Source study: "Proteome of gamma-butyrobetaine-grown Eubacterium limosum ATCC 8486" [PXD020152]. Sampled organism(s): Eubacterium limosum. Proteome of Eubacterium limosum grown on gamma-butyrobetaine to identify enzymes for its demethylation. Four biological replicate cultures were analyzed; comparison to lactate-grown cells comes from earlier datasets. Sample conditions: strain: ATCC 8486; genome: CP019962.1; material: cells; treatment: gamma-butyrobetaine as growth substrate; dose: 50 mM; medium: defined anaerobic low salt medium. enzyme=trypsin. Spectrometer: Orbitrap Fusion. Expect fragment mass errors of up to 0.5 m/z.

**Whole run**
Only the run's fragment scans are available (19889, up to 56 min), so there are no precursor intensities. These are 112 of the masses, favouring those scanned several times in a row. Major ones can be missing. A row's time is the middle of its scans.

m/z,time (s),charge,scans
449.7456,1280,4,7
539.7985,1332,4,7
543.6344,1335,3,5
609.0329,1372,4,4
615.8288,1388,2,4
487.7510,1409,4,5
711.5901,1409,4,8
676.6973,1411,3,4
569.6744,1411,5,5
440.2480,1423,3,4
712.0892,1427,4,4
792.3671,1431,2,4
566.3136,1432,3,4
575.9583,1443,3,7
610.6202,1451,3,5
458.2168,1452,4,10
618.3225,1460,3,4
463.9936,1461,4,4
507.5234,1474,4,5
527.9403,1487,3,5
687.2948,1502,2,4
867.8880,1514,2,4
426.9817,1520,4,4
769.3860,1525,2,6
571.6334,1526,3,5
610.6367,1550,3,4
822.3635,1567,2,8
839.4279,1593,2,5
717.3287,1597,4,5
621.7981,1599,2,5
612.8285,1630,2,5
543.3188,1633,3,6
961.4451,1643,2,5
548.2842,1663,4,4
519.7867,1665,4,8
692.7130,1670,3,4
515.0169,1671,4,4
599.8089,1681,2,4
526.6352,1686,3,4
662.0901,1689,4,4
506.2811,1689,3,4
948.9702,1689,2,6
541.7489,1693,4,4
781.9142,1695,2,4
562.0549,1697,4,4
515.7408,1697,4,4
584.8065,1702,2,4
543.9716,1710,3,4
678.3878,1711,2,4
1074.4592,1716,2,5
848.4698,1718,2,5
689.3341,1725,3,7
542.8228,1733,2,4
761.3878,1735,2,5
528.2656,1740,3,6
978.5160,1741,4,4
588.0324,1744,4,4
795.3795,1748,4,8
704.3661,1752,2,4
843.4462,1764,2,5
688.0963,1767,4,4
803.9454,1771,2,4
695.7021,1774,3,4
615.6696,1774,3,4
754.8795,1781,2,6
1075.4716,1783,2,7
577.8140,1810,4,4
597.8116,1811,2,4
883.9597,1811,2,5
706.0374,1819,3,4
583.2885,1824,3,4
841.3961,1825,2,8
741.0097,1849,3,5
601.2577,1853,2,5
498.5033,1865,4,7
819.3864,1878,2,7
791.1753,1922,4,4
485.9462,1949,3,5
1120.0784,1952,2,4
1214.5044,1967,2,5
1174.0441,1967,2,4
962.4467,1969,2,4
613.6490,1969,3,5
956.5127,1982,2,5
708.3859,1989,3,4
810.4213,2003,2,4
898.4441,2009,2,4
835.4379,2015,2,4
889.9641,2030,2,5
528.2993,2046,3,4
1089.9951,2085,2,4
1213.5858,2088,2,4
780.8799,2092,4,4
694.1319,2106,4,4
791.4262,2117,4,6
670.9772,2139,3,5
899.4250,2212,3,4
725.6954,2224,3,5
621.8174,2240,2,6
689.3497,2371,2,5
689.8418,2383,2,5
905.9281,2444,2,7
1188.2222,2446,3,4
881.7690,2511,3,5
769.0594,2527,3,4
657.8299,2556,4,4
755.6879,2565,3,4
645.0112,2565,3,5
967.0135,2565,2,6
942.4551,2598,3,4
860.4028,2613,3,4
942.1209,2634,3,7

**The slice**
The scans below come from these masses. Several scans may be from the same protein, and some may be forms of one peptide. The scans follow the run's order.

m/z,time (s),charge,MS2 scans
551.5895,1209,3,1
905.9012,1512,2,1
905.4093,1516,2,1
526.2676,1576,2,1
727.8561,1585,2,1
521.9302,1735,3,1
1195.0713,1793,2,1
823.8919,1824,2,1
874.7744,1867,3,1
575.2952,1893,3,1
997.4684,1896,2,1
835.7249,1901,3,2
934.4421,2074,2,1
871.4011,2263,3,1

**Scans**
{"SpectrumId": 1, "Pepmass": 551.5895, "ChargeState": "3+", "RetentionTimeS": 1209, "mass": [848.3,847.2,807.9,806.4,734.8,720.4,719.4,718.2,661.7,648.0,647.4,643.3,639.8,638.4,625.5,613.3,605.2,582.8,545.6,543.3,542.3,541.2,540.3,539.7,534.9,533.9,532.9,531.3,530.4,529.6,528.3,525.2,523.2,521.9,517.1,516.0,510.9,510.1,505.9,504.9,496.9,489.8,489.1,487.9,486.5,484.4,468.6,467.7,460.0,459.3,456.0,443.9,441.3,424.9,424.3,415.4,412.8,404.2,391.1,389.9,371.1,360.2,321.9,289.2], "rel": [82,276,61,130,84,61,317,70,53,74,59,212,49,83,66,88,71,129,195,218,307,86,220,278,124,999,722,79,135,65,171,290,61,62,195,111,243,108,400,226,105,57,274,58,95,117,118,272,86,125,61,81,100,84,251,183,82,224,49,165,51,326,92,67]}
Top hit: KLADNTYQN(deam)DEANR 80% / KLADNTYQ(deam)NDEANR 5%
From: MurNAc-LAA domain-containing protein (B2M23_07270, A0AAC9W2P0)
Peak assignments (best match): 289.2 y2, 360.2 y3, 489.1 y4, 719.4 y6, 847.2 y7, 424.3 y7²⁺, 505.9 y8²⁺, 613.3 y10²⁺, 542.3 b5, 643.3 b6, 806.4 b7, 467.7 b8²⁺, 582.8 b10²⁺, 647.4 b11²⁺, 525.2 b9²⁺ or b5-NH3, 720.4 y6 M+1, 848.3 y7 M+1

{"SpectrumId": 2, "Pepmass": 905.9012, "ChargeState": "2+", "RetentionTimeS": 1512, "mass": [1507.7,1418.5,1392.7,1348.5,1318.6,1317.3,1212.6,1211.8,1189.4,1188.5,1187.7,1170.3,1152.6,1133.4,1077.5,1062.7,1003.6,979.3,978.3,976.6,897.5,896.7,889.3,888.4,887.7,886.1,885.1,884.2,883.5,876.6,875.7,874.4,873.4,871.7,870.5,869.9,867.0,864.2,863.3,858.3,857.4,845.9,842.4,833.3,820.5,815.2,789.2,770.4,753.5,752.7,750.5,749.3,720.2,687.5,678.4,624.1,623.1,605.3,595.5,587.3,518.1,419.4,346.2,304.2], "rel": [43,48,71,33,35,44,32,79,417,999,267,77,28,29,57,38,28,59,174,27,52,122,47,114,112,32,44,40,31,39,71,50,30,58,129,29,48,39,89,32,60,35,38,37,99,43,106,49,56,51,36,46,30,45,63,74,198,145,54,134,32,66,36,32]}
Top hit: AYASTEPLN(deam)NAC(cam)VDER 65% / AYASTEPLNN(deam)AC(cam)VDER 30%
From: MurNAc-LAA domain-containing protein (B2M23_07270, A0AAC9W2P0)
Peak assignments (best match): 304.2 y2, 518.1 y4, 678.4 y5, 749.3 y6, 863.3 y7, 978.3 y8, 1188.5 y10, 1418.5 y12, 753.5 y13²⁺, 789.2 y14²⁺, 870.5 y15²⁺, 623.1 b6, 720.2 b7, 833.3 b8, 1133.4 b11, 1392.7 b13, 1507.7 b14, 1170.3 y10-H2O, 605.3 b6-H2O, 896.7 p-H2O²⁺, 624.1 b6 M+1, 864.2 y7 M+1, 979.3 y8 M+1, 1189.4 y10 M+1

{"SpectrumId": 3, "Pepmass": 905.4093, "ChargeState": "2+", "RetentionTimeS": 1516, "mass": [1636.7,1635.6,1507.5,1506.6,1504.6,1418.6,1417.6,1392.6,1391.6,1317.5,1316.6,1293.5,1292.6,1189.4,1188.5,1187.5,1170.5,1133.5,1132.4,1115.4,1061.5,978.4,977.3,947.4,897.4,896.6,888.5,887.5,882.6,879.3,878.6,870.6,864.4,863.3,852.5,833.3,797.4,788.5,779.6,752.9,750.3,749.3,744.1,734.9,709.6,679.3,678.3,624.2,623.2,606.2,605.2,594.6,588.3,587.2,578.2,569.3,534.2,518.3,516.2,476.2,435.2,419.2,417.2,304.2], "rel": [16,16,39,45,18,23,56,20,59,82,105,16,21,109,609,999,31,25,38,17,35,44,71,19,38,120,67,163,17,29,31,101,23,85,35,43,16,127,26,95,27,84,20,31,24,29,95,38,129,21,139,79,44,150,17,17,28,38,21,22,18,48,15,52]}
Top hit: AYASTEPLNNAC(cam)VDER 99%
From: MurNAc-LAA domain-containing protein (B2M23_07270, A0AAC9W2P0)
Peak assignments: 304.2 y2, 419.2 y3, 518.3 y4, 678.3 y5, 749.3 y6, 863.3 y7, 977.3 y8, 1187.5 y10, 1316.6 y11, 1417.6 y12, 1504.6 y13, 752.9 y13²⁺, 788.5 y14²⁺, 623.2 b6, 833.3 b8, 947.4 b9, 1061.5 b10, 1132.4 b11, 1292.6 b12, 1391.6 b13, 1506.6 b14, 1635.6 b15, 1170.5 y10-NH3, 476.2 b5-H2O, 605.2 b6-H2O, 896.6 p-H2O²⁺, 624.2 b6 M+1, 679.3 y5 M+1, 750.3 y6 M+1, 864.4 y7 M+1, 978.4 y8 M+1, 1133.5 b11 M+1, 1188.5 y10 M+1, 1293.5 b12 M+1, 1317.5 y11 M+1, 1392.6 b13 M+1, 1418.6 y12 M+1, 1507.5 b14 M+1, 1636.7 b15 M+1

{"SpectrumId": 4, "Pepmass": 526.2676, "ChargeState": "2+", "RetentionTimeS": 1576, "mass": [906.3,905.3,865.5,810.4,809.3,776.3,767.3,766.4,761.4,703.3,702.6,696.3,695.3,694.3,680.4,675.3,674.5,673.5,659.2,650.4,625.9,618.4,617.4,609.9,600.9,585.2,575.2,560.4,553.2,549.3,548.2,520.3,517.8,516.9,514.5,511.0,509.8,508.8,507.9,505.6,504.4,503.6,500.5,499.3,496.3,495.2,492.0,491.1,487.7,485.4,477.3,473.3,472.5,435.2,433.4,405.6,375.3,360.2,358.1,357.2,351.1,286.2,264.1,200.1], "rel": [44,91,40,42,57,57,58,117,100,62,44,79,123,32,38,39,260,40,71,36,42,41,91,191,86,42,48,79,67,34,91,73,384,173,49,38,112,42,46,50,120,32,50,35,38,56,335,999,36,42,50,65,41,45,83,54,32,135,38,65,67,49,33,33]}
Top hit: ADVAFAQAMK 99%
From: MurNAc-LAA domain-containing protein (B2M23_07270, A0AAC9W2P0)
Peak assignments: 477.3 y4, 548.2 y5, 695.3 y6, 766.4 y7, 865.5 y8, 433.4 y8²⁺, 491.1 y9²⁺, 286.2 b3, 357.2 b4, 575.2 b6, 703.3 b7, 905.3 b9, 549.3 y5 M+1, 767.3 y7 M+1, 906.3 b9 M+1

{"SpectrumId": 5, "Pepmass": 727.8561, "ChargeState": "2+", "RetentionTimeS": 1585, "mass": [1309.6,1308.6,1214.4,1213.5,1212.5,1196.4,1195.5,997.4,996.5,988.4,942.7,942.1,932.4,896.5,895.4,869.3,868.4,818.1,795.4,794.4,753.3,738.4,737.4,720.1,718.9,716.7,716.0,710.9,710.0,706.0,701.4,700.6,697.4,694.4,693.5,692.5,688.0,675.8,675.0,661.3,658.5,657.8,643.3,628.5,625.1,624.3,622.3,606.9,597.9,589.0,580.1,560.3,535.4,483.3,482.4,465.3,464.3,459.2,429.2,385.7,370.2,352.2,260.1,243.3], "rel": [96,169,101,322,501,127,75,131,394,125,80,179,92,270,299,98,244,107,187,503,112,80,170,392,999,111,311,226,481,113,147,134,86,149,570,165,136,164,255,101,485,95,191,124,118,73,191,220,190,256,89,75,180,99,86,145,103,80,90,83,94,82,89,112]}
Top hit: LESETTGN(deam)SFQIK 99%
From: MurNAc-LAA domain-containing protein (B2M23_07270, A0AAC9W2P0)
Peak assignments: 260.1 y2, 535.4 y4, 622.3 y5, 737.4 y6, 794.4 y7, 895.4 y8, 996.5 y9, 1212.5 y11, 606.9 y11²⁺, 459.2 b4, 560.3 b5, 661.3 b6, 1195.5 b11, 1308.6 b12, 370.2 y3-H2O, 643.3 b6-H2O, 718.9 p-H2O²⁺, 738.4 y6 M+1, 795.4 y7 M+1, 997.4 y9 M+1, 1213.5 y11 M+1, 1309.6 b12 M+1

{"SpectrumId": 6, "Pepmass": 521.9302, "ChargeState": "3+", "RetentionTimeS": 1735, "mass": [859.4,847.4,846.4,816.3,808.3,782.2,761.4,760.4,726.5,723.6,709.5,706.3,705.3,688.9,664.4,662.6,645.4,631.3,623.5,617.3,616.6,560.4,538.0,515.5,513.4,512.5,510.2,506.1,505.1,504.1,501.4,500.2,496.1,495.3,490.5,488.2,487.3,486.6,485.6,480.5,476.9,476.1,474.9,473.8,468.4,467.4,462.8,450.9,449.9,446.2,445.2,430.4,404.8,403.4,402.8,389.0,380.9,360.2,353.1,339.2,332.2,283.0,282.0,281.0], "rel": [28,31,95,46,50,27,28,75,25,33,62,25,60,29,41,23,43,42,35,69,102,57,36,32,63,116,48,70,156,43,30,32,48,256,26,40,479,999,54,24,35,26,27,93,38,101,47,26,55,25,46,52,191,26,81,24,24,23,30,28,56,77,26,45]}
Top hit: RGC(cam)APYVEWLGQK 90%
From: MurNAc-LAA domain-containing protein (B2M23_07270, A0AAC9W2P0)
Peak assignments: 332.2 y3, 631.3 y5, 760.4 y6, 859.4 y7, 705.3 b6, 402.8 b7²⁺, 467.4 b8²⁺, 616.6 b10²⁺, 706.3 b6 M+1, 761.4 y6 M+1

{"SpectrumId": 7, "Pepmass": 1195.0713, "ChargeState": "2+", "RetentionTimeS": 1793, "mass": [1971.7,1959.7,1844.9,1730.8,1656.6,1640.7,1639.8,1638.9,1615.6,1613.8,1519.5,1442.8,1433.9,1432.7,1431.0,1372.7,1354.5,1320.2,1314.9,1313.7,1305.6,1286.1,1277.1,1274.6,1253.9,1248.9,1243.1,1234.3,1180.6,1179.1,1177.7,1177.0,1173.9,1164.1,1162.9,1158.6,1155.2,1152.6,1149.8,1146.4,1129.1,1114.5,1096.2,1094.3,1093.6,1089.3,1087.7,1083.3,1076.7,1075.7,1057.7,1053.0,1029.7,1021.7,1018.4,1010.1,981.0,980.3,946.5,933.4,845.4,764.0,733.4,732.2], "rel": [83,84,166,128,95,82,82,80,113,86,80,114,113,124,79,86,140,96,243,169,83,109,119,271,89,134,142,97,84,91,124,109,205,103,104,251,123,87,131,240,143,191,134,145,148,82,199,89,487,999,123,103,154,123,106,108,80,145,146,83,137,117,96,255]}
Top hit: DSGAVNNN(deam)NNIQEATLNAELASK via the M+1 peak 40% / DSGAVNNNN(deam)NIQEATLNAELASK via the M+1 peak 15% / DSGAVNNNNN(deam)IQEATLNAELASK via the M+1 peak 10% / DSGAVNN(deam)NNNIQEATLNAELASK via the M+1 peak 5%
From: MurNAc-LAA domain-containing protein (B2M23_07270, A0AAC9W2P0), if the peptide is right
Peak assignments (best match): 732.2 y7, 845.4 y8, 946.5 y9, 1146.4 y11, 1274.6 y12, 1615.6 y15, 1730.8 y16, 1844.9 y17, 1029.7 y19²⁺, 1093.6 y21²⁺, 1114.5 b11, 1442.8 b14, 1656.6 b16, 1354.5 b13-NH3, 1638.9 b16-H2O, 733.4 y7 M+1, 1639.8 b16-H2O M+1

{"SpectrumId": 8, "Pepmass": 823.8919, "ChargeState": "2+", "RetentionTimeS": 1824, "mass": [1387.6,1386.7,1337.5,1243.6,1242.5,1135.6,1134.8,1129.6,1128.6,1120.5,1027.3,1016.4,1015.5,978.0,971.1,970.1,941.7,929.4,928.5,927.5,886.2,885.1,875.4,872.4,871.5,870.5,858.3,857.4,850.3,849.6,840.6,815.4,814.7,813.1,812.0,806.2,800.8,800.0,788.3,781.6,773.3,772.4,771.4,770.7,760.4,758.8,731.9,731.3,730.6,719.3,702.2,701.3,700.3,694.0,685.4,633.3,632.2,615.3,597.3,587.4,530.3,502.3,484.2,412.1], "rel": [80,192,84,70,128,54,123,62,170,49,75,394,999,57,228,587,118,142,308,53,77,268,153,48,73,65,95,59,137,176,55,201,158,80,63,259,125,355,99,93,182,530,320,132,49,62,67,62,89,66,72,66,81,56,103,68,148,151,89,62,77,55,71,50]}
Top hit: MEGSNISGVSFEVYK 99%
From: MurNAc-LAA domain-containing protein (B2M23_07270, A0AAC9W2P0)
Peak assignments: 685.4 y5, 772.4 y6, 871.5 y7, 928.5 y8, 1015.5 y9, 1128.6 y10, 1242.5 y11, 1386.7 y13, 694.0 y13²⁺, 632.2 b6, 719.3 b7, 875.4 b9, 1337.5 b13, 615.3 b6-NH3, 702.2 b7-NH3, 857.4 b9-H2O, 858.3 b9-NH3, 814.7 p-H2O²⁺, 633.3 b6 M+1, 773.3 y6 M+1, 872.4 y7 M+1, 929.4 y8 M+1, 1016.4 y9 M+1, 1129.6 y10 M+1, 1243.6 y11 M+1, 1387.6 y13 M+1

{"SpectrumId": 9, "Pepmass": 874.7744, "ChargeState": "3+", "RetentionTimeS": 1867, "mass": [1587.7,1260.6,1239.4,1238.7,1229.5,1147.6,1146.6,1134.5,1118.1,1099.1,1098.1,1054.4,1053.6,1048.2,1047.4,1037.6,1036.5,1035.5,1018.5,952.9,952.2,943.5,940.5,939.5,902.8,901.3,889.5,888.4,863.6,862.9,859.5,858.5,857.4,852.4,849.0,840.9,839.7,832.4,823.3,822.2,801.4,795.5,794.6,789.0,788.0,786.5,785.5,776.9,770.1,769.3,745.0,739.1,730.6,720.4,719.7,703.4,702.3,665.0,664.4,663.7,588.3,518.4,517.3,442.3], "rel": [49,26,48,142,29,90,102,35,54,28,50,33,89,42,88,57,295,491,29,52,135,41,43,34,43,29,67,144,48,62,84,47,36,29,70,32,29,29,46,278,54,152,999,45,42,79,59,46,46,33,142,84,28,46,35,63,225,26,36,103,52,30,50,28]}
Top hit: ASGIVTSESSQVNNNVFSVNAEQLK 99%
From: MurNAc-LAA domain-containing protein (B2M23_07270, A0AAC9W2P0)
Peak assignments: 517.3 y4, 588.3 y5, 702.3 y6, 801.4 y7, 888.4 y8, 1035.5 y9, 1134.5 y10, 739.1 y13²⁺, 852.4 y15²⁺, 939.5 y17²⁺, 1098.1 y20²⁺, 832.4 b9, 1146.6 b12, 1260.6 b13, 745.0 b15²⁺, 1587.7 b16, 794.6 b16²⁺, 1053.6 b21²⁺, 1118.1 b22²⁺, 1238.7 b24²⁺, 952.2 b19-H2O²⁺, 1229.5 b24-H2O²⁺, 1047.4 b11 or y19²⁺, 703.4 y6 M+1, 889.5 y8 M+1, 1036.5 y9 M+1

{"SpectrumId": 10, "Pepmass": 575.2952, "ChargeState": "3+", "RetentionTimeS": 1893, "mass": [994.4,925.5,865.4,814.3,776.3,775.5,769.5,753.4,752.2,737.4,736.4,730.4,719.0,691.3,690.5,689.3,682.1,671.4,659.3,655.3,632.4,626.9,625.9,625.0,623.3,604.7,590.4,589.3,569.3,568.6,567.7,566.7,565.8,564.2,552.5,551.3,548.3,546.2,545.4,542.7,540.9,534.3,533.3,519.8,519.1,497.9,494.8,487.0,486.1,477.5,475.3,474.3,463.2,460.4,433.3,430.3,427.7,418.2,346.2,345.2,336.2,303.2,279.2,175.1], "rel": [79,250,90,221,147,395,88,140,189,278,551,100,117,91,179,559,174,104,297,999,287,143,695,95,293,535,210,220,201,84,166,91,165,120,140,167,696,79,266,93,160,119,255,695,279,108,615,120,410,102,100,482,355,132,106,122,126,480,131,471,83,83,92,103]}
Top hit: FAQLYIEEANAEGIR 99%
From: MurNAc-LAA domain-containing protein (B2M23_07270, A0AAC9W2P0)
Peak assignments: 175.1 y1, 345.2 y3, 474.3 y4, 659.3 y6, 730.4 y7, 430.3 y8²⁺, 494.8 y9²⁺, 551.3 y10²⁺, 689.3 y12²⁺, 460.4 b4, 623.3 b5, 736.4 b6, 865.4 b7, 433.3 b7²⁺, 994.4 b8, 497.9 b8²⁺, 533.3 b9²⁺, 625.9 b11²⁺, 719.0 b13²⁺, 775.5 b14²⁺, 569.3 p-H2O³⁺, 475.3 y4 M+1, 737.4 b6 M+1

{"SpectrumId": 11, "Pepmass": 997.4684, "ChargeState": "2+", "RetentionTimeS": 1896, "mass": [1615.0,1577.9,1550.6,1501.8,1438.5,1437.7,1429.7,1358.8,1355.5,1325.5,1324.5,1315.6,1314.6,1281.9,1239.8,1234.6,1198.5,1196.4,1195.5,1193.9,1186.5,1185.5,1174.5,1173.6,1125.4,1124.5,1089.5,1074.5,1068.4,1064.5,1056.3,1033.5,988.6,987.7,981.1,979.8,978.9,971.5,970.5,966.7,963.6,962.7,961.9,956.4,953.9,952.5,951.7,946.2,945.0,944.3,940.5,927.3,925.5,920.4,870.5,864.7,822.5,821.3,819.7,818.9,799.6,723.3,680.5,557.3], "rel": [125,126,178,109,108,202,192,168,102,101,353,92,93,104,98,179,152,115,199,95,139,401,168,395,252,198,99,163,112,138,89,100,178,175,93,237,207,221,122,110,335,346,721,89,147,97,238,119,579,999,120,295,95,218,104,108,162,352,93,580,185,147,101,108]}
Top hit: C(cam)PSVLIEAGFVSNDNESR 90%
From: MurNAc-LAA domain-containing protein (B2M23_07270, A0AAC9W2P0)
Peak assignments: 821.3 y7, 920.4 y8, 1124.5 y10, 1195.5 y11, 1324.5 y12, 1437.7 y13, 557.3 b5, 870.5 b8, 927.3 b9, 1074.5 b10, 1173.6 b11, 988.6 p-H2O²⁺, 1174.5 b11 M+1, 1196.4 y11 M+1, 1325.5 y12 M+1, 1438.5 y13 M+1

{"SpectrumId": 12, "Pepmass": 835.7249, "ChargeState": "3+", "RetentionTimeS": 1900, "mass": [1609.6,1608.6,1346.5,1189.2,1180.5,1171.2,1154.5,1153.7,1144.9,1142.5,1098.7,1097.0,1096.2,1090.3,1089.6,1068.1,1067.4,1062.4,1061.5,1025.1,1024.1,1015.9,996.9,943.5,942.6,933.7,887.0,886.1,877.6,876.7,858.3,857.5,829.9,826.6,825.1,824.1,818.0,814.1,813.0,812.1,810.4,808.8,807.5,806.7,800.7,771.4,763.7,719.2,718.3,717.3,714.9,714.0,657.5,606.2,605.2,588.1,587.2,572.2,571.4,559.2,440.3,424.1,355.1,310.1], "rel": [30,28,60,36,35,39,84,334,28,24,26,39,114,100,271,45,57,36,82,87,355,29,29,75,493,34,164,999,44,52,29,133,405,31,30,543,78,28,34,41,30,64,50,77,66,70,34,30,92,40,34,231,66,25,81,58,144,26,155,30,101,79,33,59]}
Top hit: QADGSYLGTADIGDFDNIRGEYK 99%
From: MurNAc-LAA domain-containing protein (B2M23_07270, A0AAC9W2P0)
Peak assignments: 310.1 y2, 440.3 y7²⁺, 571.4 y9²⁺, 657.5 y11²⁺, 714.0 y12²⁺, 771.4 y13²⁺, 857.5 y15²⁺, 886.1 y16²⁺, 942.6 y17²⁺, 1024.1 y18²⁺, 1096.2 y20²⁺, 1153.7 y21²⁺, 1189.2 y22²⁺, 1098.7 b21²⁺, 355.1 b4-NH3, 605.2 b6-NH3, 717.3 b7-H2O, 718.3 b7-NH3, 1061.5 b11-H2O, 1089.6 b21-H2O²⁺, 1090.3 b21-NH3²⁺, 829.9 p-H2O³⁺, 606.2 b6-NH3 M+1, 719.2 b7-NH3 M+1, 1062.4 b11-H2O M+1

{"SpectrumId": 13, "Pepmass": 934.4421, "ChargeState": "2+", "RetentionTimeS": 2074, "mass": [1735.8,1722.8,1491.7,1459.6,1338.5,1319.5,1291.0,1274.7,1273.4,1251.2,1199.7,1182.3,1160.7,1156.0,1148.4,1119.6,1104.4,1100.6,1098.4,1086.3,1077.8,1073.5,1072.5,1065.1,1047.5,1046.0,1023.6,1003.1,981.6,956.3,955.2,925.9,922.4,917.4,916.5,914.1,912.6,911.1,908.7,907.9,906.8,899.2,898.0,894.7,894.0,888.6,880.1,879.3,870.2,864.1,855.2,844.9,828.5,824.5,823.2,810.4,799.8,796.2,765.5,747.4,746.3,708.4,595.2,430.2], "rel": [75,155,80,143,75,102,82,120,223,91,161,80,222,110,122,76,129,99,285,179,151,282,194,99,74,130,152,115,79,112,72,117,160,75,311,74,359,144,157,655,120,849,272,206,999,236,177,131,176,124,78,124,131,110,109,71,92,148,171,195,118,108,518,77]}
Top hit: DFNYETGLYGIN(deam)AYVK 80%
From: MurNAc-LAA domain-containing protein (B2M23_07270, A0AAC9W2P0), if the peptide is right
Peak assignments: 595.2 y5, 708.4 y6, 765.5 y7, 1098.4 y10, 1199.7 y11, 1491.7 y13, 746.3 y13²⁺, 1160.7 b10, 1273.4 b11, 1459.6 b13, 747.4 y7-H2O, 1735.8 y15-NH3, 810.4 b7-NH3, 922.4 b8-H2O

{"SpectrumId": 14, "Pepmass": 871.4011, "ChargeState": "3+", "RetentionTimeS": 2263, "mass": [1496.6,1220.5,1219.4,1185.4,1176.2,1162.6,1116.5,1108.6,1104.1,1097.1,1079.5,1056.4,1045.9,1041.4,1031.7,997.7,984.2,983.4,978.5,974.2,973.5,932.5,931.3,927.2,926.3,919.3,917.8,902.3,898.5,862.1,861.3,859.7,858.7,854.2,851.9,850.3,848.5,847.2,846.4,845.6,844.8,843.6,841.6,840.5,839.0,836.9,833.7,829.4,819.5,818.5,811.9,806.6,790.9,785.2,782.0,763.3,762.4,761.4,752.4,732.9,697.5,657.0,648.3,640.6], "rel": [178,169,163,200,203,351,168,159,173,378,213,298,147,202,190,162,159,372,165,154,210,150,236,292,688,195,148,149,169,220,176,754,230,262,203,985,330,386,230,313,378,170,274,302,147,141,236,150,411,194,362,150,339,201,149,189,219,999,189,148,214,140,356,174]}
Top hit: ENPN(deam)GYGWATGANYGQGIIDIMNR 60% / EN(deam)PNGYGWATGANYGQGIIDIMNR 10%
From: MurNAc-LAA domain-containing protein (B2M23_07270, A0AAC9W2P0), if the peptide is right
Peak assignments (best match): 648.3 y5, 1116.5 y10, 697.5 y12²⁺, 732.9 y13²⁺, 811.9 y15²⁺, 847.2 y16²⁺, 1185.4 y22²⁺, 919.3 b8, 1219.4 b12, 1496.6 b14, 926.3 b18²⁺, 983.4 b19²⁺, 1097.1 b21²⁺, 1162.6 b22²⁺, 902.3 b8-NH3, 761.4 y6 or y14²⁺

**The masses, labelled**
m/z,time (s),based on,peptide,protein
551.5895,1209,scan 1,KLADNTYQN(deam)DEANR (site uncertain),MurNAc-LAA domain-containing protein (A0AAC9W2P0)
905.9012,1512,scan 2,AYASTEPLN(deam)NAC(cam)VDER (site uncertain),MurNAc-LAA domain-containing protein (A0AAC9W2P0)
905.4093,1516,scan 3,AYASTEPLNNAC(cam)VDER,MurNAc-LAA domain-containing protein (A0AAC9W2P0)
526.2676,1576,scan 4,ADVAFAQAMK,MurNAc-LAA domain-containing protein (A0AAC9W2P0)
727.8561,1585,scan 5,LESETTGN(deam)SFQIK,MurNAc-LAA domain-containing protein (A0AAC9W2P0)
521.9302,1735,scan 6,RGC(cam)APYVEWLGQK,MurNAc-LAA domain-containing protein (A0AAC9W2P0)
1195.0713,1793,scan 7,DSGAVNNN(deam)NNIQEATLNAELASK via the M+1 peak (only a guess),"MurNAc-LAA domain-containing protein (A0AAC9W2P0), if the peptide is right"
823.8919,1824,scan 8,MEGSNISGVSFEVYK,MurNAc-LAA domain-containing protein (A0AAC9W2P0)
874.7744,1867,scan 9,ASGIVTSESSQVNNNVFSVNAEQLK,MurNAc-LAA domain-containing protein (A0AAC9W2P0)
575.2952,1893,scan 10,FAQLYIEEANAEGIR,MurNAc-LAA domain-containing protein (A0AAC9W2P0)
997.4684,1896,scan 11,C(cam)PSVLIEAGFVSNDNESR,MurNAc-LAA domain-containing protein (A0AAC9W2P0)
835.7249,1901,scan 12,QADGSYLGTADIGDFDNIRGEYK,MurNAc-LAA domain-containing protein (A0AAC9W2P0)
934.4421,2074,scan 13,DFNYETGLYGIN(deam)AYVK (uncertain),"MurNAc-LAA domain-containing protein (A0AAC9W2P0), if the peptide is right"
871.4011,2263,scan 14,ENPN(deam)GYGWATGANYGQGIIDIMNR (uncertain),"MurNAc-LAA domain-containing protein (A0AAC9W2P0), if the peptide is right"

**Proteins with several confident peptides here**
- Scans 1, 2, 3, 4, 5, 6, 8, 9, 10, 11 and 12: 10 peptides of MurNAc-LAA domain-containing protein (B2M23_07270, A0AAC9W2P0). These scans cover residues 219-250, 266-305, 373-385, 416-438, 811-835, 892-907 and 913-925 of its 951 residues. Scans 7, 13 and 14 may belong here too.